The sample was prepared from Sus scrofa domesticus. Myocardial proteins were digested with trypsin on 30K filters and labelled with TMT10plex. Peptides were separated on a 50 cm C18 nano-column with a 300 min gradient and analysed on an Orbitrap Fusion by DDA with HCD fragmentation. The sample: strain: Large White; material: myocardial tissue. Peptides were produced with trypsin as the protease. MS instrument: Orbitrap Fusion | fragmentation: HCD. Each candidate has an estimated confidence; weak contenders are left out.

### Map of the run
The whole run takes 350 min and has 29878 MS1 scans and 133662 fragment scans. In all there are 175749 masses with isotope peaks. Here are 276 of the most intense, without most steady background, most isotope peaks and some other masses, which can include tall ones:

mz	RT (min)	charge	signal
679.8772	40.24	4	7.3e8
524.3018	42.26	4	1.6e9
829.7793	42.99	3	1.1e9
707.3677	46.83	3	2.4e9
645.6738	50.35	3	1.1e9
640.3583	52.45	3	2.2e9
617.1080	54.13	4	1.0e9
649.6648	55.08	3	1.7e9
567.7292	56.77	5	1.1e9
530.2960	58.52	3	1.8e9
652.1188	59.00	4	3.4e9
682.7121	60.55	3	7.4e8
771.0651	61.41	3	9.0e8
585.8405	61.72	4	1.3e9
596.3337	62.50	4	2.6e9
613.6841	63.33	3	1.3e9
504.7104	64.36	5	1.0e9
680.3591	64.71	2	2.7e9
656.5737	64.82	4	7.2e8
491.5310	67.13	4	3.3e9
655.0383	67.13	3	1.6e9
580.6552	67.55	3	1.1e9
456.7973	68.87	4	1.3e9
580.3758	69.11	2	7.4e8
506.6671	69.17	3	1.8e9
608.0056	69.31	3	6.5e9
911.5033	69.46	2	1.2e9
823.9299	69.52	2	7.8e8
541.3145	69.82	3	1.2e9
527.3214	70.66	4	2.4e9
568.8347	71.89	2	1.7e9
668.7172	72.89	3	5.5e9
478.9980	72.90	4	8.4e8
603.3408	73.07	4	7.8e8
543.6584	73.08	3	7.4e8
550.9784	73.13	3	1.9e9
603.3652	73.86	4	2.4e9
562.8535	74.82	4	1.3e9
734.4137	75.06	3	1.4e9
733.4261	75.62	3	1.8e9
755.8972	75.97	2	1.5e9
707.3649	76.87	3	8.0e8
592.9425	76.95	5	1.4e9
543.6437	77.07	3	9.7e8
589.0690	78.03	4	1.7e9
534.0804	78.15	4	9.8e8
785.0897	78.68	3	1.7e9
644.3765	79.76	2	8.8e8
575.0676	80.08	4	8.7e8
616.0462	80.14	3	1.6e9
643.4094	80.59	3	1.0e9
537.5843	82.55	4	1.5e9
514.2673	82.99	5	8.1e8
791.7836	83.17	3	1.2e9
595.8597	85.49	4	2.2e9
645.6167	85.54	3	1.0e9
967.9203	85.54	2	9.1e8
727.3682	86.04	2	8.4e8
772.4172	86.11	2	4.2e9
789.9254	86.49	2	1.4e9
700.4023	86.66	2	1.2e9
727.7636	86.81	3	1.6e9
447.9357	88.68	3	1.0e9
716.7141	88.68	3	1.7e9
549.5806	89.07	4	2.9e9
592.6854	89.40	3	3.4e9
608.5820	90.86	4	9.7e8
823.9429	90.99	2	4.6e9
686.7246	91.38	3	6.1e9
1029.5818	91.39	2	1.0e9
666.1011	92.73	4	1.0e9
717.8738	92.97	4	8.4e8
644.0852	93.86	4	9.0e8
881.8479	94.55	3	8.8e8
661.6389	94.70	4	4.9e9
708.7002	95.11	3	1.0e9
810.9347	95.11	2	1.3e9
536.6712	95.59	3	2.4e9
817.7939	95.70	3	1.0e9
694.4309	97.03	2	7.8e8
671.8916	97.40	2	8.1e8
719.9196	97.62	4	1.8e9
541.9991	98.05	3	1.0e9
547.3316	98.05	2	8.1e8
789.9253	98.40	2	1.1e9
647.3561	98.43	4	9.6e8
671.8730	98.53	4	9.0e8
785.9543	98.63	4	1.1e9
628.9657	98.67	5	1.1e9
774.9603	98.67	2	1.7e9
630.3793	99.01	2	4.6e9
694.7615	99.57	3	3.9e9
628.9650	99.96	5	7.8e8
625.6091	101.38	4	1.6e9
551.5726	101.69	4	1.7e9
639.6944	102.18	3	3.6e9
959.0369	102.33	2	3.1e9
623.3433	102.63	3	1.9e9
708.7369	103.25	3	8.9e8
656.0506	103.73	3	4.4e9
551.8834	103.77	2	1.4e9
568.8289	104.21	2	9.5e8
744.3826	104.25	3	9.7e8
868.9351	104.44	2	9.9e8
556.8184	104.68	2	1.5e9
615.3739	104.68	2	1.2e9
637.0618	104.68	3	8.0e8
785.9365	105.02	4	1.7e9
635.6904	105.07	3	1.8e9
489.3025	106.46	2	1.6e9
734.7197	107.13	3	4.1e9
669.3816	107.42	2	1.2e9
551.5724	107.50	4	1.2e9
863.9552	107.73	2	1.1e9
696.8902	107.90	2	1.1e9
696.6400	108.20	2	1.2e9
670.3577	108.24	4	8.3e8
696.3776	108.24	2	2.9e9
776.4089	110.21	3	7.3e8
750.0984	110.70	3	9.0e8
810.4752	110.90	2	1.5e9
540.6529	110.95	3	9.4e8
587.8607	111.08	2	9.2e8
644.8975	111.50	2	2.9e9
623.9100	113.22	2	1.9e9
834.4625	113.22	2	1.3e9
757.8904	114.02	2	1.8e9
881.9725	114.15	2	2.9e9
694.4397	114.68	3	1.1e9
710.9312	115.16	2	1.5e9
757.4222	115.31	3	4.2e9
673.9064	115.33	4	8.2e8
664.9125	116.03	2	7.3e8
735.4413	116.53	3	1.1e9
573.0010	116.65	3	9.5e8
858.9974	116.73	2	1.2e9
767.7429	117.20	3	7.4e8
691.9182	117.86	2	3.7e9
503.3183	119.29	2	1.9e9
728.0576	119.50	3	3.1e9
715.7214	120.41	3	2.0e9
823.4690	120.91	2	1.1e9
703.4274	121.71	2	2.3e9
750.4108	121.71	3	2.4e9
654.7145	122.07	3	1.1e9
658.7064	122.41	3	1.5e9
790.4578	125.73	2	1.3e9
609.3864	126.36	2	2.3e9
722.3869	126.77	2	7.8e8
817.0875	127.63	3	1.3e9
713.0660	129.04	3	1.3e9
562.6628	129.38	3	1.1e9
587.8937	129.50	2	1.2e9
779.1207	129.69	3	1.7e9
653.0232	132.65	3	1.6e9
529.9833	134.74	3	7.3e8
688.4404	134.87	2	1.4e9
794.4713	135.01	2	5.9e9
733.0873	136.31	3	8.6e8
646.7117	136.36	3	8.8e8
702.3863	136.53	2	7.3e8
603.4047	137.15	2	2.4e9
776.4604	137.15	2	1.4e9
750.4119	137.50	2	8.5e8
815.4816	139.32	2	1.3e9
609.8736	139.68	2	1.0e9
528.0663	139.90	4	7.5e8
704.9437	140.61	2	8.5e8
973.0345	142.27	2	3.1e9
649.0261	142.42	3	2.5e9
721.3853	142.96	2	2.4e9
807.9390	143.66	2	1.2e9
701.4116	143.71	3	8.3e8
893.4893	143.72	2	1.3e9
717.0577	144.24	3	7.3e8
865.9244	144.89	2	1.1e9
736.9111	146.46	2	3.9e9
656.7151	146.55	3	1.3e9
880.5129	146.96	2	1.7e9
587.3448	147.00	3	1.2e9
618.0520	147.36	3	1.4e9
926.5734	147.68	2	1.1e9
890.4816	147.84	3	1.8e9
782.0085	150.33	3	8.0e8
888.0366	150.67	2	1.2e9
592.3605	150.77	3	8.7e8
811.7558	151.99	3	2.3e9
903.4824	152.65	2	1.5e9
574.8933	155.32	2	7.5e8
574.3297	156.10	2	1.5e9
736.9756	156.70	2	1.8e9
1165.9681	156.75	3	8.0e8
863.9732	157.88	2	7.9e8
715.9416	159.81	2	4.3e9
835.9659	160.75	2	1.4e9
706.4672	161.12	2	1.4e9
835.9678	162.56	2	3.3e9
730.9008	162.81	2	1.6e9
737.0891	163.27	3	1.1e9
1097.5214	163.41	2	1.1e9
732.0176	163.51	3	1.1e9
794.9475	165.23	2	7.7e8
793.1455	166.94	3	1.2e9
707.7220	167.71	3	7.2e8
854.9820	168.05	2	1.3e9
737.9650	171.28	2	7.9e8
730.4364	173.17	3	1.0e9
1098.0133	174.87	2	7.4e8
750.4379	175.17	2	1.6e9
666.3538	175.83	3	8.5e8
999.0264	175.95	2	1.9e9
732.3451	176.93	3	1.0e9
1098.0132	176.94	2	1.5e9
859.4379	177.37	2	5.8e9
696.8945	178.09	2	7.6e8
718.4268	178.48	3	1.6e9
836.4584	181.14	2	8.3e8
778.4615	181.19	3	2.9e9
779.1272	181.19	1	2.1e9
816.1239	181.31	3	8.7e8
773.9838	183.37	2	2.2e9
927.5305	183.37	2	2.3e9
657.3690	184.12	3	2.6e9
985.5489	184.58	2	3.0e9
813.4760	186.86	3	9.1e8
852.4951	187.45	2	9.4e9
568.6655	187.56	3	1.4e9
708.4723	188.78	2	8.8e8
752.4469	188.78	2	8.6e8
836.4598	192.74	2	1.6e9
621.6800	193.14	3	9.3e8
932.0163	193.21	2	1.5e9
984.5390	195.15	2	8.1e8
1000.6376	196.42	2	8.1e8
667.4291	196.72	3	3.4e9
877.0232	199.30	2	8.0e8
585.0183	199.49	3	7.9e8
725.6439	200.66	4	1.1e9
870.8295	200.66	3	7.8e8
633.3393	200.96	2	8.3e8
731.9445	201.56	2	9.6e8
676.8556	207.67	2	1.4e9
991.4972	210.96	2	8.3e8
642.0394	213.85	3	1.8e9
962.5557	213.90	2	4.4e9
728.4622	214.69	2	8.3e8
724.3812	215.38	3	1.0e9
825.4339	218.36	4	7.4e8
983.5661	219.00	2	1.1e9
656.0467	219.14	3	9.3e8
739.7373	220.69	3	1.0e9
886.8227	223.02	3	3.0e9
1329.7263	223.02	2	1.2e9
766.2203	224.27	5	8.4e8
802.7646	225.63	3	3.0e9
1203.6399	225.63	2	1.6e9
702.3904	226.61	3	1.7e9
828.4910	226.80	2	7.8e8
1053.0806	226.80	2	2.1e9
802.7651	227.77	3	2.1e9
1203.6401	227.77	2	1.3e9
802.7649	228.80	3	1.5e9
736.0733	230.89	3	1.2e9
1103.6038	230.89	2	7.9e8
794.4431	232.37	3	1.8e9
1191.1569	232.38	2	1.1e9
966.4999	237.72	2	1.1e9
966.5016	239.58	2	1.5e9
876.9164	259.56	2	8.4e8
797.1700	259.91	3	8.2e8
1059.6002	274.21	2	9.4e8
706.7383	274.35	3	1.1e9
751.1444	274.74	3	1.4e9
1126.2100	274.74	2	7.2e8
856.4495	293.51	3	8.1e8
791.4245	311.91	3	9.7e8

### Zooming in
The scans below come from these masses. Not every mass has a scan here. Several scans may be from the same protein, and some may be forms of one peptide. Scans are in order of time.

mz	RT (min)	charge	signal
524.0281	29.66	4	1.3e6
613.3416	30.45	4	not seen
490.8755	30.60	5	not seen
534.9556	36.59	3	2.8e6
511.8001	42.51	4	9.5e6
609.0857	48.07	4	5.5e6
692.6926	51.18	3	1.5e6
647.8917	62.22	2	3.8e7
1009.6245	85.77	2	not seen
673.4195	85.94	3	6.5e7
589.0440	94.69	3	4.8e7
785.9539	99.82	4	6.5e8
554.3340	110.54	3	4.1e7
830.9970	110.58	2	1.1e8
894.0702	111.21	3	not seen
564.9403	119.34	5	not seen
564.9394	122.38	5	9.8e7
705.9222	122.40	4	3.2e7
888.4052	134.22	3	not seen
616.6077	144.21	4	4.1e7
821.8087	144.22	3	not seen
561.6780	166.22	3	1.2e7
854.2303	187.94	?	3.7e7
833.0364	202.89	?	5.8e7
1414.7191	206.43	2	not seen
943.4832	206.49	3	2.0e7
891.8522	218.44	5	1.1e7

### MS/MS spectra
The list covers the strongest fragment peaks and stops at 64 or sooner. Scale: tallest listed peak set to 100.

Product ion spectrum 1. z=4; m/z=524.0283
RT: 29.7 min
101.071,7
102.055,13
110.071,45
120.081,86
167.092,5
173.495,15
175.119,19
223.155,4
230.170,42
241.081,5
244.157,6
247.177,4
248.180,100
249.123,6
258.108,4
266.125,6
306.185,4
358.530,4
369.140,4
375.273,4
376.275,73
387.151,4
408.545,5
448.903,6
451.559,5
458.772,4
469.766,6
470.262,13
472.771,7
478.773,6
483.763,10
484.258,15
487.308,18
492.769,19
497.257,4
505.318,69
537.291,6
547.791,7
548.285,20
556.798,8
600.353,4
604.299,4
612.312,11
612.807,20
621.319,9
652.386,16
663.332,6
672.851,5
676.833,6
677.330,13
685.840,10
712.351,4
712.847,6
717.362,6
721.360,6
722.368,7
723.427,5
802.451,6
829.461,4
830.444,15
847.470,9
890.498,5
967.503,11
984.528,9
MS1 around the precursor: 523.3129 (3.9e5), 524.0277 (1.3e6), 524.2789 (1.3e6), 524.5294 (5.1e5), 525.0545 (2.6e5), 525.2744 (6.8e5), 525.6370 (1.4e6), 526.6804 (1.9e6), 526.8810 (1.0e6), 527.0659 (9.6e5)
Fragment ions: 376.28: y1 +K(+229.16), 505.32: y2 +E, 652.39: y3 +F, 723.43: y4 +A, 847.47: b6, 984.53: b7 +H, 492.77: b7++, 556.80: b8++ +Q, 621.32: b9++ +E, 685.84: b10++ +E, 721.36: b11++ +A, 487.31: y2-H2O, 244.16: y2-H2O++, 722.37: y10-NH3++, 717.36: b5-NH3, 829.46: b6-H2O, 830.44: b6-NH3, 967.50: b7-NH3, 483.76: b7-H2O++, 484.26: b7-NH3++, 547.79: b8-H2O++, 548.29: b8-NH3++, 612.31: b9-H2O++, 612.81: b9-NH3++, 676.83: b10-H2O++, 677.33: b10-NH3++, 712.35: b11-H2O++, 712.85: b11-NH3++, 258.11: int QE, 266.13: int HQ, 369.14: int QEE-H2O, 387.15: int QEE, 101.07: Imm-Q, 102.06: Imm-E, 110.07: Imm-H, 120.08: Imm-F, 230.17: cleaved tag
Best candidate: (+229.16)-QSTSTLHQEEAFEK(+229.16), probability 99%

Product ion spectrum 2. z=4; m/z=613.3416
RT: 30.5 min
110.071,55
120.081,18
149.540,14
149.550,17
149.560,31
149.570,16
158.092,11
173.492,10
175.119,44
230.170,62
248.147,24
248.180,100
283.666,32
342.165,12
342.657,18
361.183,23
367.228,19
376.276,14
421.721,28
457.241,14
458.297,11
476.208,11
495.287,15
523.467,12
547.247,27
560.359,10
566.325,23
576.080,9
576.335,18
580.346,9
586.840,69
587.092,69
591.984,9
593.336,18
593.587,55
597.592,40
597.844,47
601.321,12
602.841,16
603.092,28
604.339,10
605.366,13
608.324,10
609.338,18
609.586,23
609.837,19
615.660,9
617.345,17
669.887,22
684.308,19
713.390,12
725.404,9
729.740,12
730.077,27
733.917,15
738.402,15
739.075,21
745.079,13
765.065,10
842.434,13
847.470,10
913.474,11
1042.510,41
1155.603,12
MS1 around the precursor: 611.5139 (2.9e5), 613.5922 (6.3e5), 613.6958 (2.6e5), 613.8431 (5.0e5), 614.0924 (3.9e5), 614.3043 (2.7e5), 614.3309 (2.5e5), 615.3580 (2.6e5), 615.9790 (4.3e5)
Fragment ions: 376.28: y1 +K(+229.16), 605.37: y6++, 669.89: y7++ +E, 733.92: y8++ +Q, 847.47: b6, 725.40: y8-NH3++, 110.07: Imm-H, 120.08: Imm-F, 230.17: cleaved tag
Best candidate: (+229.16)-QSTSTLHQEEAFEK(+229.16)K(+229.16), probability 90%

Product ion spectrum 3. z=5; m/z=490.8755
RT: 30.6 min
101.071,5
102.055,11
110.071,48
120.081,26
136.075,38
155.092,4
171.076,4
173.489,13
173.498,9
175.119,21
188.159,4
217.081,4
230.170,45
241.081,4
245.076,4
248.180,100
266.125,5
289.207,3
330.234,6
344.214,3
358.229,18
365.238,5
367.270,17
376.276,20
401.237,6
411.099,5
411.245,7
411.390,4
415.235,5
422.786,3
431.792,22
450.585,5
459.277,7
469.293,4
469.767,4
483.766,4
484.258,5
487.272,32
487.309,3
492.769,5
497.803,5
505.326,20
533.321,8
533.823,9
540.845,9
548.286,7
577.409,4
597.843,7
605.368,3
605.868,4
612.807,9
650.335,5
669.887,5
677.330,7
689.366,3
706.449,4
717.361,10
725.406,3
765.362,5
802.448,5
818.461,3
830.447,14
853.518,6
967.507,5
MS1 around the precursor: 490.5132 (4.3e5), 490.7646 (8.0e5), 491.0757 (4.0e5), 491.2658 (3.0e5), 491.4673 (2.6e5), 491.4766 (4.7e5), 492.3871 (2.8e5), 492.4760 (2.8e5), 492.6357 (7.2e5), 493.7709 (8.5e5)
Same neutral mass as scan 2, at another charge and at about the same time. Shared peaks include scan 2's y1, y6++ and y7++.
Fragment ions: 376.28: y1 +K(+229.16), 367.27: y2++ +K(+229.16), 431.79: y3++ +E, 505.33: y4++ +F, 540.85: y5++ +A, 605.37: y6++ +E, 669.89: y7++ +E, 802.45: y9++ +HQ, 358.23: b1 +(+229.16)-Q, 492.77: b7++, 422.79: y3-H2O++, 725.41: y8-NH3++, 717.36: b5-NH3, 830.45: b6-NH3, 967.51: b7-NH3, 483.77: b7-H2O++, 484.26: b7-NH3++, 548.29: b8-NH3++, 612.81: b9-NH3++, 677.33: b10-NH3++, 330.23: a1, 487.27: parent-H2O^5, 266.13: int HQ, 487.31: int EK(+229.16), 101.07: Imm-Q, 102.06: Imm-E, 110.07: Imm-H, 120.08: Imm-F, 230.17: cleaved tag, 605.87: y6++ isotope
Best candidate: (+229.16)-QSTSTLHQEEAFEK(+229.16)K(+229.16), probability 99%

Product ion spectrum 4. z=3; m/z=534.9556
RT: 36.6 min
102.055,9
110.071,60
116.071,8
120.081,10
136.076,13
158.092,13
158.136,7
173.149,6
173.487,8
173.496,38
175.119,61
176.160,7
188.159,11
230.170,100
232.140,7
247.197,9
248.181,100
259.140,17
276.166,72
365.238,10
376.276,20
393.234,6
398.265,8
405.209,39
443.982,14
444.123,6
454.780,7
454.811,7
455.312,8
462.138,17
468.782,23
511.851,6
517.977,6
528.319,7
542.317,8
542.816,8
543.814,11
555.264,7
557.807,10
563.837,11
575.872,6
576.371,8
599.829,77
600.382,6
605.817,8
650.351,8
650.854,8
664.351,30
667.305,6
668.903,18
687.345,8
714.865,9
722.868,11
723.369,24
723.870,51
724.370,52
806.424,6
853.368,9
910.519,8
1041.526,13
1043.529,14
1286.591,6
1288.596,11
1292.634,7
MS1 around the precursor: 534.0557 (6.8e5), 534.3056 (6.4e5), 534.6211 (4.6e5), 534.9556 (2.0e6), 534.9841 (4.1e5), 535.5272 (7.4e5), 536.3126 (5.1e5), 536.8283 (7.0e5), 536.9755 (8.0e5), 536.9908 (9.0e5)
Fragment ions: 175.12: y1 +R, 276.17: y2 +T, 405.21: y3 +E, 667.31: y5 +FD, 853.37: y7 +GE, 605.82: y8++ +K(+229.16), 393.23: b1 +(+229.16)-Y, 468.78: b4++ +K(+229.16)GE, 542.32: b5++ +F, 599.83: b6++ +D, 664.35: b7++ +E, 158.09: y1-NH3, 259.14: y2-NH3, 365.24: a1, 102.06: Imm-E, 120.08: Imm-F, 136.08: Imm-Y, 230.17: cleaved tag, 542.82: b5++ isotope
Best candidate: (+229.16)-YK(+229.16)GEFDETR, probability 99%

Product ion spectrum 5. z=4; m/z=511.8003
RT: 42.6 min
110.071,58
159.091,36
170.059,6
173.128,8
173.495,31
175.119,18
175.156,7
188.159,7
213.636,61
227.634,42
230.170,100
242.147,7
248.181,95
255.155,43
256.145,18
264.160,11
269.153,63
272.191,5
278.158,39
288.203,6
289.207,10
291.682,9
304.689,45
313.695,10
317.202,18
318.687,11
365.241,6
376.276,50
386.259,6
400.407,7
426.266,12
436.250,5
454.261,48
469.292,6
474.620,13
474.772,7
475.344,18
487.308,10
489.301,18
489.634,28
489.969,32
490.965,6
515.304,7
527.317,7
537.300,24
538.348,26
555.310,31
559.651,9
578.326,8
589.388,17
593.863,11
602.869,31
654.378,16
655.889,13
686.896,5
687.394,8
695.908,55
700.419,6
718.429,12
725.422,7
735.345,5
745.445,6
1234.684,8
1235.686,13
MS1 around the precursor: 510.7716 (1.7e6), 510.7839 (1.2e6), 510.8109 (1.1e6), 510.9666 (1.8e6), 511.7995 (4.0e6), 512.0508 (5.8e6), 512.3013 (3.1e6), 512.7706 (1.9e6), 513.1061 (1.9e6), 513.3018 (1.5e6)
Fragment ions: 376.28: y1 +K(+229.16), 475.34: y2 +V, 589.39: y3 +N, 718.43: y4 +E, 538.35: y5++ +K(+229.16), 602.87: y6++ +E, 695.91: y7++ +W, 745.45: y8++ +V, 317.20: b1 +(+229.16)-S, 454.26: b2 +H, 227.63: b2++, 555.31: b3 +T, 278.16: b3++, 654.38: b4 +V, 700.42: y4-H2O, 593.86: y6-H2O++, 687.39: y7-NH3++, 436.25: b2-H2O, 537.30: b3-H2O, 269.15: b3-H2O++, 318.69: b4-H2O++, 289.21: a1, 426.27: a2, 527.32: a3, 487.31: int EK(+229.16), 110.07: Imm-H, 159.09: Imm-W, 230.17: cleaved tag
Best candidate: (+229.16)-SHTVWEK(+229.16)ENVK(+229.16), probability 99%

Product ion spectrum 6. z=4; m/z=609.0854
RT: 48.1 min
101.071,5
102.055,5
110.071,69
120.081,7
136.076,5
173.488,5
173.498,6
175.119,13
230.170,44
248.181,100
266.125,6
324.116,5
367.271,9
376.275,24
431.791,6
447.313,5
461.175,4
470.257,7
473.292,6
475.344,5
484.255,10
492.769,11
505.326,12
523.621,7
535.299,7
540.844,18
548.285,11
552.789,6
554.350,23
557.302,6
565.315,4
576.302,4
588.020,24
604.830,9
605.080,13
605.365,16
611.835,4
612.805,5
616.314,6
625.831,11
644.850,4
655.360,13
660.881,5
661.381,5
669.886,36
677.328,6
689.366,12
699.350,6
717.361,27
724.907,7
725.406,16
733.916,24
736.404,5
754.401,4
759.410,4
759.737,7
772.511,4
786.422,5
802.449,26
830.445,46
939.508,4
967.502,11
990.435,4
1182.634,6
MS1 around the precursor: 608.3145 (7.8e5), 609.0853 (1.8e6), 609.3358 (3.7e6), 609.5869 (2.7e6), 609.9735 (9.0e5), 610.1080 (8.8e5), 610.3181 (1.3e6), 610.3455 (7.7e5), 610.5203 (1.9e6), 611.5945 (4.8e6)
Against scan 2, the neutral mass is about 17.02 Da lighter. Recurring here: scan 2's y1, y6++, y7++ and y8++. Moved by the same mass: that scan's b6 to 830.45.
Fragment ions: 376.28: y1 +K(+229.16), 367.27: y2++ +K(+229.16), 431.79: y3++ +E, 505.33: y4++ +F, 540.84: y5++ +A, 605.37: y6++ +E, 669.89: y7++ +E, 733.92: y8++ +Q, 802.45: y9++ +H, 535.30: y9+++, 616.31: b4, 717.36: b5 +T, 830.45: b6 +L, 967.50: b7 +H, 484.26: b7++, 548.29: b8++ +Q, 612.81: b9++ +E, 677.33: b10++ +E, 660.88: y7-H2O++, 724.91: y8-H2O++, 725.41: y8-NH3++, 699.35: b5-H2O, 689.37: a5, 939.51: a7, 604.83: parent-NH3++++, 266.13: int HQ, 101.07: Imm-Q, 102.06: Imm-E, 110.07: Imm-H, 120.08: Imm-F, 230.17: cleaved tag, 605.08: parent-NH3++++ isotope, 661.38: y7-H2O++ isotope
Best candidate: (+229.16)-Q(-17.03)STSTLHQEEAFEK(+229.16)K(+229.16), probability 70%

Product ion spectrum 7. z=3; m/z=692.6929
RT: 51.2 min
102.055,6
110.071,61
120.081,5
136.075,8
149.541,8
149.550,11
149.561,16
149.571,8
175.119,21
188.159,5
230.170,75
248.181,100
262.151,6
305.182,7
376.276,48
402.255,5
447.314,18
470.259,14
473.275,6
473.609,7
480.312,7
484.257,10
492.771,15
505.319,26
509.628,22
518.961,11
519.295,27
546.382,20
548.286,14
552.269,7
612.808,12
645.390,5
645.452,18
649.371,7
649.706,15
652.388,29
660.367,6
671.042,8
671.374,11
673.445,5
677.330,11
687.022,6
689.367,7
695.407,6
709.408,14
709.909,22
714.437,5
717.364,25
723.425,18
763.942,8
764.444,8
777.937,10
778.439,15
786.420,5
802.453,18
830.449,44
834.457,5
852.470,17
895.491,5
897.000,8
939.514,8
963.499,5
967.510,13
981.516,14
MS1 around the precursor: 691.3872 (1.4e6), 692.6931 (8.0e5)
Relative to scan 1, the neutral mass is about 17.03 Da lighter. Shared peaks include scan 1's y1, y2, y3 and y4. Moved by the same mass, divided by the ion's charge: that scan's b6 to 830.45, b7 to 967.51, b7++ to 484.26, b8++ to 548.29, b9++ to 612.81.
Fragment ions: 376.28: y1 +K(+229.16), 505.32: y2 +E, 652.39: y3 +F, 723.43: y4 +A, 852.47: y5 +E, 981.52: y6 +E, 717.36: b5, 830.45: b6 +L, 967.51: b7 +H, 484.26: b7++, 548.29: b8++ +Q, 612.81: b9++ +E, 677.33: b10++ +E, 834.46: y5-H2O, 963.50: y6-H2O, 689.37: a5, 802.45: a6, 939.51: a7, 687.02: parent-NH3+++, 102.06: Imm-E, 110.07: Imm-H, 120.08: Imm-F, 230.17: cleaved tag
Best candidate: (+229.16)-Q(-17.03)STSTLHQEEAFEK(+229.16), probability 70%

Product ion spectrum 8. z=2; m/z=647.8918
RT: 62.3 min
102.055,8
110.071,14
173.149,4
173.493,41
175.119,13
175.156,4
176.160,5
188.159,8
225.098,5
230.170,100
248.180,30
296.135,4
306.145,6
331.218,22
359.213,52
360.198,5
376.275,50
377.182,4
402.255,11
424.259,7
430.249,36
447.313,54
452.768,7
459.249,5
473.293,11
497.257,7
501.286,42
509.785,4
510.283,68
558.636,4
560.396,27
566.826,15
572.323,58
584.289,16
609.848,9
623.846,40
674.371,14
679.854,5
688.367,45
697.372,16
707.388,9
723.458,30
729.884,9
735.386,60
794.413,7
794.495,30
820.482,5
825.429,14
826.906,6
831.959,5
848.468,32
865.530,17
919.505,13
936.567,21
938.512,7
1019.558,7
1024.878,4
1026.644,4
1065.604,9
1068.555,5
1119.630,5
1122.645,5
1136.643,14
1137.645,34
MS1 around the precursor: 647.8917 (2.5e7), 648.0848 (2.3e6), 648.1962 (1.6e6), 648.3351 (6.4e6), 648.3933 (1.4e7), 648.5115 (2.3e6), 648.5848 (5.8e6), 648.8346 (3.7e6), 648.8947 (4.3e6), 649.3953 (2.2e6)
Fragment ions: 376.28: y1 +K(+229.16), 447.31: y2 +A, 560.40: y3 +I, 723.46: y4 +Y, 794.50: y5 +A, 865.53: y6 +A, 936.57: y7 +A, 359.21: b1 +(+229.16)-E, 430.25: b2 +A, 501.29: b3 +A, 572.32: b4 +A, 735.39: b5 +Y, 848.47: b6 +I, 919.51: b7 +A, 331.22: a1, 402.26: a2, 473.29: a3, 707.39: a5, 306.15: int AAY, 377.18: int AAAY, 102.06: Imm-E, 230.17: cleaved tag
Best candidate: (+229.16)-EAAAYIAK(+229.16), probability 99%
Likely interfering peptide: (+229.16)-K(+229.16)MEGDLNEM(+15.99)EIQLSHANR (4+, m/z 648.08): 175.12: y1, 360.20: y3, 497.26: y4, 584.29: y5, 697.37: y6, 825.43: y7, 938.51: y8, 1019.56: b5

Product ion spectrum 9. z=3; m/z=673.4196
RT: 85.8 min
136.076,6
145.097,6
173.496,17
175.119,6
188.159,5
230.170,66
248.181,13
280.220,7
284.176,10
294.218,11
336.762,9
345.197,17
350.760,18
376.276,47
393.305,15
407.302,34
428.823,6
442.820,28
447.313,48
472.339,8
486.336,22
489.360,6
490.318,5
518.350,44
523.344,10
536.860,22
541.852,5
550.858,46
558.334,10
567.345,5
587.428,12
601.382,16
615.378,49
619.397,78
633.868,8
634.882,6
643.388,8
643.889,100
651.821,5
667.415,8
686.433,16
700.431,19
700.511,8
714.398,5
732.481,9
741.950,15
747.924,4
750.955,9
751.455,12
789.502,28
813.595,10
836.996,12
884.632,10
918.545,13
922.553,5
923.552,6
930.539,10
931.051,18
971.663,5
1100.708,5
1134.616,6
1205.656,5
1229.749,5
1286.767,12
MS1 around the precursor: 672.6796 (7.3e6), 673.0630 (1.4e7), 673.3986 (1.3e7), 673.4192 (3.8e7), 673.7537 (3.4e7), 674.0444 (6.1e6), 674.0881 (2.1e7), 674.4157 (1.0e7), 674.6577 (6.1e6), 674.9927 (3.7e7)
Fragment ions: 376.28: y1 +K(+229.16), 447.31: y2 +A, 518.35: y3 +A, 619.40: y4 +T, 732.48: y5 +I, 789.50: y6 +G, 918.55: y7 +E, 1134.62: y9 +SE, 1205.66: y10 +A, 587.43: b1 +(+229.16)-K(+229.16), 294.22: b1++, 700.51: b2 +L, 350.76: b2++, 813.60: b3 +L, 407.30: b3++, 884.63: b4 +A, 442.82: b4++, 971.66: b5 +S, 486.34: b5++, 1100.71: b6 +E, 550.86: b6++, 1229.75: b7 +E, 615.38: b7++, 1286.77: b8 +G, 643.89: b8++, 700.43: b9++ +I, 750.96: b10++ +T, 601.38: y4-H2O, 541.85: b6-H2O++, 634.88: b8-H2O++, 741.95: b10-H2O++, 667.42: parent-H2O+++, 230.17: cleaved tag, 751.46: b10++ isotope
Best candidate: (+229.16)-K(+229.16)LLASEEGITAAK(+229.16), probability 99%

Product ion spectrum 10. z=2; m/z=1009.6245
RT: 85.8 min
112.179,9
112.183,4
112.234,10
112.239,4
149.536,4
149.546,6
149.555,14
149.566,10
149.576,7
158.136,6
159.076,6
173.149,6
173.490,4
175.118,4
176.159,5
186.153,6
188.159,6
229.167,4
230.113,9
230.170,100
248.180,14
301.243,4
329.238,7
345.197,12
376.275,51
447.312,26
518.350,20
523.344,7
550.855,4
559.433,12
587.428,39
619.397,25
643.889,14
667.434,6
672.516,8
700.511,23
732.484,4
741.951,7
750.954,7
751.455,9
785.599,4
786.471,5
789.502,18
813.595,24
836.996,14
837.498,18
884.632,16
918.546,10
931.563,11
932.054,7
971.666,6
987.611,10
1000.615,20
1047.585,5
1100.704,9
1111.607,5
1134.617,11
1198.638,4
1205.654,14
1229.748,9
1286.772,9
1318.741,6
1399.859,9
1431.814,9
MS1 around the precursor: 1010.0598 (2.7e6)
The same neutral mass as scan 9, at another charge and at about the same time. The peaks in common include scan 9's y2, y3, y4, y5, y6, y7, y9 and y10.
Fragment ions: 376.28: y1 +K(+229.16), 447.31: y2 +A, 518.35: y3 +A, 619.40: y4 +T, 732.48: y5 +I, 789.50: y6 +G, 918.55: y7 +E, 1047.59: y8 +E, 1134.62: y9 +S, 1205.65: y10 +A, 1318.74: y11 +L, 1431.81: y12 +L, 587.43: b1 +(+229.16)-K(+229.16), 700.51: b2 +L, 813.60: b3 +L, 884.63: b4 +A, 971.67: b5 +S, 1100.70: b6 +E, 550.86: b6++, 1229.75: b7 +E, 1286.77: b8 +G, 643.89: b8++, 1399.86: b9 +I, 750.95: b10++ +T, 786.47: b11++ +A, 741.95: b10-H2O++, 559.43: a1, 672.52: a2, 785.60: a3, 1000.62: parent-H2O++, 159.08: int AS, 230.17: cleaved tag, 751.46: b10++ isotope
Best candidate: (+229.16)-K(+229.16)LLASEEGITAAK(+229.16), probability 99%

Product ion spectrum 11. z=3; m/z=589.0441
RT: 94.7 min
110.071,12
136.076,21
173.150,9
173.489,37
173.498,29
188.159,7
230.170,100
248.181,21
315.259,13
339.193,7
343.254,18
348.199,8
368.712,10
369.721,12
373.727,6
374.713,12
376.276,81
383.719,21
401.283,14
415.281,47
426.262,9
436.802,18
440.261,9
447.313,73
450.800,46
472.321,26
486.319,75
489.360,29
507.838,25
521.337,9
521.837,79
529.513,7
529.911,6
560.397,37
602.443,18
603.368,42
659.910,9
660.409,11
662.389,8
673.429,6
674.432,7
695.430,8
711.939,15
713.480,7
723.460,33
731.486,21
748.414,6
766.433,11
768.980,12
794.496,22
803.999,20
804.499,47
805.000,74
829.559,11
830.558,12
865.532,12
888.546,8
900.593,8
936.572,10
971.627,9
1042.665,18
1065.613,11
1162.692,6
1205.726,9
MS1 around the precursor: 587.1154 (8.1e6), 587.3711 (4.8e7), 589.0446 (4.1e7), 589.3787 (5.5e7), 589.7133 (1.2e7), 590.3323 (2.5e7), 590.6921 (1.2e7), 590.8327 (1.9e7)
Against scan 8, the neutral mass is about 470.34 Da heavier. The peaks in common include that scan's y1, y2, y3, y4, y5, y6 and y7. Moved by the same mass: scan 8's b1 to 829.56 (b3 here), b2 to 900.59 (b4 here), b3 to 971.63 (b5 here), b4 to 1042.67 (b6 here), b5 to 1205.73 (b7 here).
Fragment ions: 376.28: y1 +K(+229.16), 447.31: y2 +A, 560.40: y3 +I, 723.46: y4 +Y, 794.50: y5 +A, 865.53: y6 +A, 936.57: y7 +A, 1065.61: y8 +E, 711.94: y9++ +K(+229.16), 343.25: b1 +(+229.16)-I, 829.56: b3 +K(+229.16)E, 415.28: b3++, 900.59: b4 +A, 450.80: b4++, 971.63: b5 +A, 486.32: b5++, 1042.67: b6 +A, 521.84: b6++, 1205.73: b7 +Y, 603.37: b7++, 659.91: b8++ +I, 695.43: b9++ +A, 315.26: a1, 136.08: Imm-Y, 230.17: cleaved tag, 660.41: b8++ isotope
Best candidate: (+229.16)-IK(+229.16)EAAAYIAK(+229.16), probability 99%

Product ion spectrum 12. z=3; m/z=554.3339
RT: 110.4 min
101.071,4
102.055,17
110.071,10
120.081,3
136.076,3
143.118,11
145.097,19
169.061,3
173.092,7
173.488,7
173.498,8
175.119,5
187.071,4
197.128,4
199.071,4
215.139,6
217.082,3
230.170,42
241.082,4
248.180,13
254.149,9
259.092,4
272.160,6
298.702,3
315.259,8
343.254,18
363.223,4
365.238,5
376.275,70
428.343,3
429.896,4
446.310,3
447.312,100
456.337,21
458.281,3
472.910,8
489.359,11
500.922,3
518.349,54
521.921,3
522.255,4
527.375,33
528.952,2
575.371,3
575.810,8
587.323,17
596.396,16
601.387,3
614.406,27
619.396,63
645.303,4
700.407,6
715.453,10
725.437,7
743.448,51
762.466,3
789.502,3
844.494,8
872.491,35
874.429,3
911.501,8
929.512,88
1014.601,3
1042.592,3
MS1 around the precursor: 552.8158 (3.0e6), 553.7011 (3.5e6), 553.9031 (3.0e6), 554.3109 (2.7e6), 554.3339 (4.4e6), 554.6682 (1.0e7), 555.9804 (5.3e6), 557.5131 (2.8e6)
Compared with scan 10, this peptide measures about 357.25 Da lighter. Shared peaks include that scan's y1, y2, y3, y4 and y6. Moved by the same mass: that scan's b2 to 343.25 (b1 here), b3 to 456.34 (b2 here), b4 to 527.38 (b3 here), b5 to 614.41 (b4 here), b6 to 743.45 (b5 here).
Fragment ions: 376.28: y1 +K(+229.16), 447.31: y2 +A, 518.35: y3 +A, 619.40: y4 +T, 789.50: y6 +GI, 343.25: b1 +(+229.16)-L, 456.34: b2 +L, 527.38: b3 +A, 614.41: b4 +S, 743.45: b5 +E, 872.49: b6 +E, 929.51: b7 +G, 1042.59: b8 +I, 601.39: y4-H2O, 715.45: y5-NH3, 596.40: b4-H2O, 725.44: b5-H2O, 911.50: b7-H2O, 315.26: a1, 428.34: a2, 844.49: a6, 1014.60: a8, 145.10: int TA-CO, 169.06: int EG-H2O, 173.09: int TA, 187.07: int EG, 197.13: int IT-H2O, 199.07: int SE-H2O, 215.14: int IT, 217.08: int SE, 241.08: int EE-H2O, 254.15: int LAS-H2O, 259.09: int EE, 272.16: int LAS, 102.06: Imm-E, 230.17: cleaved tag
Best candidate: (+229.16)-LLASEEGITAAK(+229.16), probability 99%

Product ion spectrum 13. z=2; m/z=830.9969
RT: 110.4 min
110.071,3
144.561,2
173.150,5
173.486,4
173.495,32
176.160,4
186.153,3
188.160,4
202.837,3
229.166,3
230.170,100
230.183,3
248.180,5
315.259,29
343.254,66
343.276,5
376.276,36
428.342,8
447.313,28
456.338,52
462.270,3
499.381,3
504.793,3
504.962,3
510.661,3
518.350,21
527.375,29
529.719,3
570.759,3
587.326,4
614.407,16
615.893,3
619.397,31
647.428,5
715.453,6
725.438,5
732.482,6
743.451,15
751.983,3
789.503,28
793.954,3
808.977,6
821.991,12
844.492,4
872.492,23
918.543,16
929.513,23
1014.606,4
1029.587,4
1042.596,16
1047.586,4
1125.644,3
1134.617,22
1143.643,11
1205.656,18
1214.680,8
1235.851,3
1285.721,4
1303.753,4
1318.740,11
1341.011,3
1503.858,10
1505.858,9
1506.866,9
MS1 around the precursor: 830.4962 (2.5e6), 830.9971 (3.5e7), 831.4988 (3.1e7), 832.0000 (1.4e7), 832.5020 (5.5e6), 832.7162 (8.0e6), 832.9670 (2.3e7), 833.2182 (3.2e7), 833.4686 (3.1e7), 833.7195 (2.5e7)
Same neutral mass as scan 12, in a different charge state and at about the same time. The peaks in common include that scan's b6, b7, b8, y1, y2, y3, y4 and y6.
Fragment ions: 376.28: y1 +K(+229.16), 447.31: y2 +A, 518.35: y3 +A, 619.40: y4 +T, 732.48: y5 +I, 789.50: y6 +G, 918.54: y7 +E, 1047.59: y8 +E, 1134.62: y9 +S, 1205.66: y10 +A, 1318.74: y11 +L, 343.25: b1 +(+229.16)-L, 456.34: b2 +L, 527.38: b3 +A, 614.41: b4 +S, 743.45: b5 +E, 872.49: b6 +E, 929.51: b7 +G, 1042.60: b8 +I, 1143.64: b9 +T, 1214.68: b10 +A, 1285.72: b11 +A, 715.45: y5-NH3, 725.44: b5-H2O, 1125.64: b9-H2O, 315.26: a1, 428.34: a2, 499.38: a3, 844.49: a6, 1014.61: a8, 821.99: parent-H2O++, 230.17: cleaved tag
Best candidate: (+229.16)-LLASEEGITAAK(+229.16), probability 99%

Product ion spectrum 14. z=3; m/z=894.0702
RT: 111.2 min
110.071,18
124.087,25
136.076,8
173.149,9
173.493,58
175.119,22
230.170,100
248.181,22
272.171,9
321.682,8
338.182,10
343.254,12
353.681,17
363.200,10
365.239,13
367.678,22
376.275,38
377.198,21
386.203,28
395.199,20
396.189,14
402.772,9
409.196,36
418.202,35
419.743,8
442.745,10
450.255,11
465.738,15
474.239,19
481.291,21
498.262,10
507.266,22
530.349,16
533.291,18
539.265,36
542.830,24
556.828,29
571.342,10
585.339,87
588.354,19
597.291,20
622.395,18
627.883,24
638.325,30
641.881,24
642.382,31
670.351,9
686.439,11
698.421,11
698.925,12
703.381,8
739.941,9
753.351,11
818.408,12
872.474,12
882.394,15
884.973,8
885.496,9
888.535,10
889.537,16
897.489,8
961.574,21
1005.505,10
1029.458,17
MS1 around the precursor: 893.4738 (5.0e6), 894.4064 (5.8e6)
Fragment ions: 175.12: y1 +R, 338.18: y2 +Y, 638.33: y5 +TAQ, 753.35: y6 +D, 882.39: y7 +E, 1029.46: y8 +F, 450.26: b2 +(+229.16)-YG, 597.29: b3 +M(+15.99), 367.68: b4++ +H, 418.20: b5++ +T, 539.27: b7++ +LE, 533.29: b3-CH4SO, 670.35: b4-CH4SO, 409.20: b5-H2O++, 465.74: b6-H2O++, 365.24: a1, 110.07: Imm-H, 136.08: Imm-Y, 230.17: cleaved tag
Best candidate: (+229.16)-YGM(+15.99)HTLEINAC(+57.02)DFEDTAQYR selected as M+1, probability 95%

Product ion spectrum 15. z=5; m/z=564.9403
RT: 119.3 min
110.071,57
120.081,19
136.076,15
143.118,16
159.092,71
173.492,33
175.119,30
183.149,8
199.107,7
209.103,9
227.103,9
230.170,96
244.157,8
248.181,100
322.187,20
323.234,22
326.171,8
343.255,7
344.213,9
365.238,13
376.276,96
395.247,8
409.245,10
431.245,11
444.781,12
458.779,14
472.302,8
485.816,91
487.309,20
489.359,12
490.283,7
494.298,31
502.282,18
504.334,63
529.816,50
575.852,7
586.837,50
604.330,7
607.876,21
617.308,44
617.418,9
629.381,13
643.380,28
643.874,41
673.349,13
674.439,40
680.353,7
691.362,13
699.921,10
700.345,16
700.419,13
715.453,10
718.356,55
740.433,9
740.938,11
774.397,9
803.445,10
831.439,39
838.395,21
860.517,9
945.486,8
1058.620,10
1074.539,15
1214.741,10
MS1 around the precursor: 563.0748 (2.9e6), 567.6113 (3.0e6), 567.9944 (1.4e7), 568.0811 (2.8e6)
Fragment ions: 175.12: y1 +R, 1214.74: y8, 607.88: y8++, 472.30: b4++, 1058.62: b5 +D, 529.82: b5++, 586.84: b6++ +N, 643.38: b7++ +L, 699.92: b8++ +L, 322.19: int LHA, 110.07: Imm-H, 120.08: Imm-F, 230.17: cleaved tag, 700.42: b8++ isotope
Best candidate: (+229.16)-K(+229.16)LNEDNLLHAPEFVIK(+229.16)PR, probability 90%
Likely interfering peptide: (+229.16)-NSADTLWGIQK(+229.16) (3+, m/z 564.32): 376.28: y1, 431.25: b2, 502.28: b3, 504.33: y2, 617.31: b4, 617.42: y3, 674.44: y4, 718.36: b5, 831.44: b6, 860.52: y5, 1074.54: b8

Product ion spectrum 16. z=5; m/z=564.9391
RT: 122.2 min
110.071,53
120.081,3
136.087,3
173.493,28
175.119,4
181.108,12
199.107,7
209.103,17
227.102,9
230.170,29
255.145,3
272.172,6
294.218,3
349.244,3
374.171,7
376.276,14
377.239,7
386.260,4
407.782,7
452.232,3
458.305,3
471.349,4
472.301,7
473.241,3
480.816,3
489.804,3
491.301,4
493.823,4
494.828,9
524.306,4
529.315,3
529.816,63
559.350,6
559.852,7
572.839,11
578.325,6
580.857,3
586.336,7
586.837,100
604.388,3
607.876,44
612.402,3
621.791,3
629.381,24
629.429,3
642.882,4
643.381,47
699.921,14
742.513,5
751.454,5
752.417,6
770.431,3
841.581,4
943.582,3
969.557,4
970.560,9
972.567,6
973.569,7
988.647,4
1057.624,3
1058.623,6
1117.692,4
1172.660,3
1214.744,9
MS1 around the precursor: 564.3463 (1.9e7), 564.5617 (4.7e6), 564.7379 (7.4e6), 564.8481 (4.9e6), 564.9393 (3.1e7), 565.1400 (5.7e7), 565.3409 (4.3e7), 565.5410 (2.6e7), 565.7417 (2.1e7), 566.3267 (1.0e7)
Same precursor as scan 15, but 3 min later. Recurring here: scan 15's b5, b5++, b6++, b7++, b8++, y1, y8 and y8++.
Fragment ions: 175.12: y1 +R, 272.17: y2 +P, 629.43: y3 +K(+229.16), 742.51: y4 +I, 841.58: y5 +V, 988.65: y6 +F, 494.83: y6++, 1117.69: y7 +E, 559.35: y7++, 1214.74: y8 +P, 607.88: y8++, 294.22: b1++ +(+229.16)-K(+229.16), 407.78: b3++ +LN, 472.30: b4++ +E, 1058.62: b5 +D, 529.82: b5++, 1172.66: b6 +N, 586.84: b6++, 643.38: b7++ +L, 699.92: b8++ +L, 255.15: y2-NH3, 612.40: y3-NH3, 578.33: b6-NH3++, 181.11: int HA-CO, 199.11: int PE-CO, 209.10: int HA, 227.10: int PE, 374.17: int PEF, 471.35: int IK(+229.16), 473.24: int PEFV, 943.58: int PEFVIK(+229.16), 110.07: Imm-H, 120.08: Imm-F, 230.17: cleaved tag, 559.85: y7++ isotope
Best candidate: (+229.16)-K(+229.16)LNEDNLLHAPEFVIK(+229.16)PR, probability 99%

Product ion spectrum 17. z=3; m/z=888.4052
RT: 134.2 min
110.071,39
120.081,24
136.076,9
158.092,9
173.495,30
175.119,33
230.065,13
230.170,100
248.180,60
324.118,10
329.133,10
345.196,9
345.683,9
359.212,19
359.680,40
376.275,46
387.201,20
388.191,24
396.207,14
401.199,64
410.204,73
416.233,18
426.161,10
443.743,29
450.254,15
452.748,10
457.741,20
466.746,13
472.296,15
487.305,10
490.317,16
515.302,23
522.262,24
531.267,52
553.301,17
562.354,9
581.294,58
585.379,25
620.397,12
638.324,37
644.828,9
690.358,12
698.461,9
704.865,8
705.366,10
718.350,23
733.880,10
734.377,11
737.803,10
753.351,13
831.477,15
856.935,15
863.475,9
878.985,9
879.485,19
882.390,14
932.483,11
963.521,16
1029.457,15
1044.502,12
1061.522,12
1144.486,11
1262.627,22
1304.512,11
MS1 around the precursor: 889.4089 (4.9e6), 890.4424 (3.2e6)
Fragment ions: 175.12: y1 +R, 638.32: y5, 753.35: y6 +D, 882.39: y7 +E, 1029.46: y8 +F, 1144.49: y9 +D, 1304.51: y10 +C(+57.02), 450.25: b2 +(+229.16)-YG, 581.29: b3 +M, 718.35: b4 +H, 359.68: b4++, 410.20: b5++ +T, 932.48: b6 +L, 466.75: b6++, 1061.52: b7 +E, 531.27: b7++, 644.83: b9++ +IN, 158.09: y1-NH3, 401.20: b5-H2O++, 457.74: b6-H2O++, 522.26: b7-H2O++, 553.30: a3, 690.36: a4, 110.07: Imm-H, 120.08: Imm-F, 136.08: Imm-Y, 230.17: cleaved tag
Best candidate: (+229.16)-YGMHTLEINAC(+57.02)DFEDTAQYR, probability 99%

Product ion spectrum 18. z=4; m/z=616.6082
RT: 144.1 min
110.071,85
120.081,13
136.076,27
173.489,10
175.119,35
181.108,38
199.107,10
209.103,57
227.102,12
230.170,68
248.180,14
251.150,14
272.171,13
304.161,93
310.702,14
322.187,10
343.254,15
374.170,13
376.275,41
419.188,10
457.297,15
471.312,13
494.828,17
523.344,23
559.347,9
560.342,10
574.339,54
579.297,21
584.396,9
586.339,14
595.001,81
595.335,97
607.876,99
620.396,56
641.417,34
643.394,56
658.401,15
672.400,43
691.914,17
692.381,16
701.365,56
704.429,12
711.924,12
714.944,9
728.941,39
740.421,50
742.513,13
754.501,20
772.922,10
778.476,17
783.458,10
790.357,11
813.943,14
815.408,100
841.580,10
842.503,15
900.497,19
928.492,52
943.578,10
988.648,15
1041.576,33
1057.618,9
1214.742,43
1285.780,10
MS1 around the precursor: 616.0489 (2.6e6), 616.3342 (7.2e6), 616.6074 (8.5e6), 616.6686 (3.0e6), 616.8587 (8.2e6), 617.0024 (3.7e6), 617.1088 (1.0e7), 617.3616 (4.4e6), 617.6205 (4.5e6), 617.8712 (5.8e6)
Relative to scan 16, the neutral mass is about 357.26 Da lighter. Recurring here: that scan's y2, y4, y5, y6, y6++, y7++, y8 and y8++. Moved by the same mass: that scan's b5 to 701.37 (b4 here), b6 to 815.41 (b5 here).
Fragment ions: 175.12: y1 +R, 272.17: y2 +P, 742.51: y4 +IK(+229.16), 841.58: y5 +V, 988.65: y6 +F, 494.83: y6++, 559.35: y7++ +E, 1214.74: y8 +P, 607.88: y8++, 1285.78: y9 +A, 643.39: y9++, 711.92: y10++ +H, 343.25: b1 +(+229.16)-L, 457.30: b2 +N, 586.34: b3 +E, 701.37: b4 +D, 815.41: b5 +N, 928.49: b6 +L, 1041.58: b7 +L, 900.50: a6, 322.19: int LHA, 374.17: int PEF, 943.58: int PEFVIK(+229.16), 110.07: Imm-H, 120.08: Imm-F, 230.17: cleaved tag
Best candidate: (+229.16)-LNEDNLLHAPEFVIK(+229.16)PR, probability 99%

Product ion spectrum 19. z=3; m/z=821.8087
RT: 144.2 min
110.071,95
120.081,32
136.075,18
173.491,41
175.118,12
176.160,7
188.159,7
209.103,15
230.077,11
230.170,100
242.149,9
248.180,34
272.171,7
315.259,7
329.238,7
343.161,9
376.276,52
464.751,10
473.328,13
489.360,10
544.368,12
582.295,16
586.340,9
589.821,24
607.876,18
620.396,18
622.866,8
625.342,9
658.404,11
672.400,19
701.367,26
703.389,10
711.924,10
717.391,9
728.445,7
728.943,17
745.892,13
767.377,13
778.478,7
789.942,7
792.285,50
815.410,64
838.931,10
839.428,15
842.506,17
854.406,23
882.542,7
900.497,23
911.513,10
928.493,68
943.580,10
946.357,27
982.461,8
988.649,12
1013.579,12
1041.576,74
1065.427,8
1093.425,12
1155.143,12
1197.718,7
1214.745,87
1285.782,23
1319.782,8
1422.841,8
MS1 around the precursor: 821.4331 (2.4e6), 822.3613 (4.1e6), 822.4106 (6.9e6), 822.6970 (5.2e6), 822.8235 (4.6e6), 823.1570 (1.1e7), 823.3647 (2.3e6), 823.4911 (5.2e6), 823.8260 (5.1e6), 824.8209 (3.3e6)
Same neutral mass as scan 18, in a different charge state and at about the same time. The peaks in common include scan 18's b7, y1, y2, y6, y8, y8++, y9 and y10++.
Fragment ions: 175.12: y1 +R, 272.17: y2 +P, 988.65: y6, 1214.75: y8 +PE, 607.88: y8++, 1285.78: y9 +A, 1422.84: y10 +H, 711.92: y10++, 586.34: b3 +(+229.16)-LNE, 701.37: b4 +D, 815.41: b5 +N, 928.49: b6 +L, 1041.58: b7 +L, 589.82: b8++ +H, 625.34: b9++ +A, 1197.72: y8-NH3, 315.26: a1, 900.50: a6, 1013.58: a7, 209.10: int HA, 230.08: int DN, 343.16: int DNL, 943.58: int PEFVIK(+229.16), 110.07: Imm-H, 120.08: Imm-F, 230.17: cleaved tag
Best candidate: (+229.16)-LNEDNLLHAPEFVIK(+229.16)PR, probability 99%

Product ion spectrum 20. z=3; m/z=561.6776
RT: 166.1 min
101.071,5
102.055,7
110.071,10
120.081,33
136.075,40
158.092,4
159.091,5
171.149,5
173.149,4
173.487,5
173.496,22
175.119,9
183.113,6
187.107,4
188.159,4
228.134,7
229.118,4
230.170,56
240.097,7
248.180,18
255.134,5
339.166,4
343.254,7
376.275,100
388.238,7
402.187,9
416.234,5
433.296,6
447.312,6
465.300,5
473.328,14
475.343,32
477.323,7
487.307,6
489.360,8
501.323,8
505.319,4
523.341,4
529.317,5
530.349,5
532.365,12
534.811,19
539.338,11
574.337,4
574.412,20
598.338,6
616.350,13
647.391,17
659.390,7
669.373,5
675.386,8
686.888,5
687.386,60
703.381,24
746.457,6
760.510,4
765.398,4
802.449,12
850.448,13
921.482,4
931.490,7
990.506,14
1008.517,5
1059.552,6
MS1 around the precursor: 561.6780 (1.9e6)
Fragment ions: 376.28: y1 +K(+229.16), 475.34: y2 +V, 574.41: y3 +V, 760.51: y5 +SV, 416.23: b2 +(+229.16)-GE, 529.32: b3 +L, 616.35: b4 +S, 687.39: b5 +A, 850.45: b6 +Y, 921.48: b7 +A, 1008.52: b8 +S, 598.34: b4-H2O, 669.37: b5-H2O, 990.51: b8-H2O, 388.24: a2, 501.32: a3, 659.39: a5, 187.11: int SV, 102.06: Imm-E, 136.08: Imm-Y, 230.17: cleaved tag
Best candidate: (+229.16)-GELSAYASVVVK(+229.16) selected as M+2, probability 90%

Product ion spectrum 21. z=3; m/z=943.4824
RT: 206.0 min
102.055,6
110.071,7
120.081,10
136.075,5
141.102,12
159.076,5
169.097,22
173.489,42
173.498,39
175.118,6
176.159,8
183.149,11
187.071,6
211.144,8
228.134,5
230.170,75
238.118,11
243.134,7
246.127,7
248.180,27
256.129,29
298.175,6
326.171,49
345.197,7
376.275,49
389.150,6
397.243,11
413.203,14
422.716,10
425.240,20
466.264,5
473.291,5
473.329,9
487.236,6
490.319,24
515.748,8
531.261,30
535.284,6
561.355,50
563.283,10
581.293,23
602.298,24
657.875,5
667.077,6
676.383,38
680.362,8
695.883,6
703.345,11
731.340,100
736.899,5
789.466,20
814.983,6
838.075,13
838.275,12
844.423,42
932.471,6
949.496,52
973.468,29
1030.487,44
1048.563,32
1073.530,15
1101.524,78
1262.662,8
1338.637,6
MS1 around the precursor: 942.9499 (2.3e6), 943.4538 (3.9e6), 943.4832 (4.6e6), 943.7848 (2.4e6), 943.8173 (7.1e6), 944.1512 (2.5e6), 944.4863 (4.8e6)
Fragment ions: 376.28: y1 +K(+229.16), 490.32: y2 +N, 561.36: y3 +A, 676.38: y4 +D, 789.47: y5 +L, 949.50: y6 +C(+57.02), 1048.56: y7 +V, 1262.66: y9 +DV, 736.90: y11++ +PL, 345.20: b1 +(+229.16)-D, 531.26: b3 +AD, 602.30: b4 +A, 731.34: b5 +E, 844.42: b6 +I, 973.47: b7 +E, 1030.49: b8 +G, 1101.52: b9 +A, 473.29: y2-NH3, 932.47: y6-NH3, 1338.64: b12-H2O, 703.35: a5, 1073.53: a9, 141.10: int AP-CO, 159.08: int AS, 169.10: int AP, 183.15: int PL-CO, 187.07: int AD, 211.14: int PL, 238.12: int PAS-H2O, 243.13: int EI, 256.13: int PAS, 298.18: int SPL, 326.17: int PLD, 389.15: int C(+57.02)LD, 413.20: int SPLD, 425.24: int PLDV, 466.26: int PASPL, 581.29: int PASPLD, 102.06: Imm-E, 230.17: cleaved tag
Best candidate: (+229.16)-DADAEIEGAPASPLDVVC(+57.02)LDANK(+229.16), probability 99%

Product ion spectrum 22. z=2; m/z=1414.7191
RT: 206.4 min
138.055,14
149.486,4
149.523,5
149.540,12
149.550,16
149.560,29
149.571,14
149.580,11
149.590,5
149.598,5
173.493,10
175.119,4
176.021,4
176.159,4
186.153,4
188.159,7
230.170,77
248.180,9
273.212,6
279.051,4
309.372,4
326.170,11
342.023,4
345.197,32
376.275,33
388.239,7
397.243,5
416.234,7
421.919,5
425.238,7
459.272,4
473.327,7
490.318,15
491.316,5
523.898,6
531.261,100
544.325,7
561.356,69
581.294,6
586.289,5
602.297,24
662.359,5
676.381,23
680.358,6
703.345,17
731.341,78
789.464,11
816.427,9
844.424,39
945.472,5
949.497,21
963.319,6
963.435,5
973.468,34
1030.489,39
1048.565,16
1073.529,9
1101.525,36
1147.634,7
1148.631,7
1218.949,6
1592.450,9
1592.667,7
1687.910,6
The same neutral mass as scan 21, in a different charge state and at about the same time. Shared peaks include scan 21's b9, y1, y2, y3, y4, y5, y6 and y7.
Fragment ions: 376.28: y1 +K(+229.16), 490.32: y2 +N, 561.36: y3 +A, 676.38: y4 +D, 789.46: y5 +L, 949.50: y6 +C(+57.02), 1048.57: y7 +V, 1147.63: y8 +V, 345.20: b1 +(+229.16)-D, 416.23: b2 +A, 531.26: b3 +D, 602.30: b4 +A, 731.34: b5 +E, 844.42: b6 +I, 973.47: b7 +E, 1030.49: b8 +G, 1101.53: b9 +A, 544.33: y3-NH3, 388.24: a2, 703.35: a5, 816.43: a6, 945.47: a7, 1073.53: a9, 326.17: int PLD, 425.24: int PLDV, 581.29: int PASPLD, 230.17: cleaved tag, 1148.63: y8 isotope
Best candidate: (+229.16)-DADAEIEGAPASPLDVVC(+57.02)LDANK(+229.16), probability 99%

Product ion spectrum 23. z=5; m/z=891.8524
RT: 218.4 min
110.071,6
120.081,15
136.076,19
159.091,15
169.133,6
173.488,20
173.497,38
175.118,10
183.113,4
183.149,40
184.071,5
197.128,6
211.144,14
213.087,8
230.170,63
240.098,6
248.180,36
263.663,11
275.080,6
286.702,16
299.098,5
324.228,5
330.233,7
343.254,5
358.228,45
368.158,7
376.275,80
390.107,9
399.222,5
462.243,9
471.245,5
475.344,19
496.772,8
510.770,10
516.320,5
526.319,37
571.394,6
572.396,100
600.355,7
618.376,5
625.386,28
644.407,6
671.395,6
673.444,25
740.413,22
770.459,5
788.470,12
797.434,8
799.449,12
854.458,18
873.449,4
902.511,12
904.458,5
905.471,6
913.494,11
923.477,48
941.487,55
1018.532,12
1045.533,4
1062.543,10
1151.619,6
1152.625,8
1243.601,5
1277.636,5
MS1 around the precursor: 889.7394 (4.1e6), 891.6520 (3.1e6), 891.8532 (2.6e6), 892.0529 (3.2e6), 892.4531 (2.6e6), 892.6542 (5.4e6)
Fragment ions: 376.28: y1 +K(+229.16), 475.34: y2 +V, 572.40: y3 +P, 286.70: y3++, 673.44: y4 +T, 788.47: y5 +D, 902.51: y6 +N, 1062.54: y7 +C(+57.02), 1277.64: y9 +SQ, 358.23: b1 +(+229.16)-Q, 526.32: b3 +PA, 625.39: b4 +V, 740.41: b5 +D, 797.43: b6 +G, 854.46: b7 +G, 941.49: b8 +S, 1151.62: b10 +PI, 770.46: y5-H2O, 923.48: b8-H2O, 330.23: a1, 913.49: a8, 169.13: int PV-CO, 183.15: int PI-CO, 197.13: int PV, 211.14: int PI, 275.08: int C(+57.02)N, 324.23: int PIL, 368.16: int GYF, 390.11: int C(+57.02)ND, 120.08: Imm-F, 136.08: Imm-Y, 159.09: Imm-W, 230.17: cleaved tag, 1152.63: b10 isotope
Best candidate: (+229.16)-QPAVDGGSPILGYFIDK(+229.16)C(+57.02)EVGTNNWSQC(+57.02)NDTPVK(+229.16) selected as M+1, probability 85%

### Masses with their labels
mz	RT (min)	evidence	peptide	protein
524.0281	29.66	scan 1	(+229.16)-QSTSTLHQEEAFEK(+229.16)	MYOM1
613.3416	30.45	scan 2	(+229.16)-QSTSTLHQEEAFEK(+229.16)K(+229.16)	MYOM1
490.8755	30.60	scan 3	(+229.16)-QSTSTLHQEEAFEK(+229.16)K(+229.16)	MYOM1
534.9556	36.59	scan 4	(+229.16)-YK(+229.16)GEFDETR	MYOM1
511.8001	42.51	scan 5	(+229.16)-SHTVWEK(+229.16)ENVK(+229.16)	MYOM1
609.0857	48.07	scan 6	(+229.16)-Q(-17.03)STSTLHQEEAFEK(+229.16)K(+229.16) (uncertain)	MYOM1, if the peptide is right
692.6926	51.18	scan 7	(+229.16)-Q(-17.03)STSTLHQEEAFEK(+229.16) (uncertain)	MYOM1, if the peptide is right
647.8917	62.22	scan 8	(+229.16)-EAAAYIAK(+229.16)	MYOM1
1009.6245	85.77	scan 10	(+229.16)-K(+229.16)LLASEEGITAAK(+229.16)	MYOM1
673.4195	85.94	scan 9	(+229.16)-K(+229.16)LLASEEGITAAK(+229.16)	MYOM1
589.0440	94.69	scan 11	(+229.16)-IK(+229.16)EAAAYIAK(+229.16)	MYOM1
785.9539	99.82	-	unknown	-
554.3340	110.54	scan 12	(+229.16)-LLASEEGITAAK(+229.16)	MYOM1
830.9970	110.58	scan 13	(+229.16)-LLASEEGITAAK(+229.16)	MYOM1
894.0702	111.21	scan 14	(+229.16)-YGM(+15.99)HTLEINAC(+57.02)DFEDTAQYR selected as M+1	MYOM1
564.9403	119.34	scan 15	(+229.16)-K(+229.16)LNEDNLLHAPEFVIK(+229.16)PR	MYOM1
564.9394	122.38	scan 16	(+229.16)-K(+229.16)LNEDNLLHAPEFVIK(+229.16)PR	MYOM1
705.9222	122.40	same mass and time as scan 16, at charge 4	(+229.16)-K(+229.16)LNEDNLLHAPEFVIK(+229.16)PR	MYOM1
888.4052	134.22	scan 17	(+229.16)-YGMHTLEINAC(+57.02)DFEDTAQYR	MYOM1
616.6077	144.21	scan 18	(+229.16)-LNEDNLLHAPEFVIK(+229.16)PR	MYOM1
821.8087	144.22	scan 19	(+229.16)-LNEDNLLHAPEFVIK(+229.16)PR	MYOM1
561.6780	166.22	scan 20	(+229.16)-GELSAYASVVVK(+229.16) selected as M+2	MYOM1
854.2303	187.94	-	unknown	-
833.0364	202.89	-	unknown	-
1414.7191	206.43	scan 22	(+229.16)-DADAEIEGAPASPLDVVC(+57.02)LDANK(+229.16)	MYOM1
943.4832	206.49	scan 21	(+229.16)-DADAEIEGAPASPLDVVC(+57.02)LDANK(+229.16)	MYOM1
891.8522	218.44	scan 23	(+229.16)-QPAVDGGSPILGYFIDK(+229.16)C(+57.02)EVGTNNWSQC(+57.02)NDTPVK(+229.16) selected as M+1	MYOM1

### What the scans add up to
- Scans 1, 2, 3, 4, 5, 8, 9, 10, 11, 12, 13, 14, 15, 16, 17, 18, 19, 20, 21, 22 and 23: 14 peptides of Myomesin-1 (MYOM1, A0A5G2RCH7). These scans cover residues 163-172, 174-186, 193-207, 235-263, 300-319, 327-338, 340-348, 469-491 and 500-533 of its 1559 residues. Scans 6 and 7 may belong here too.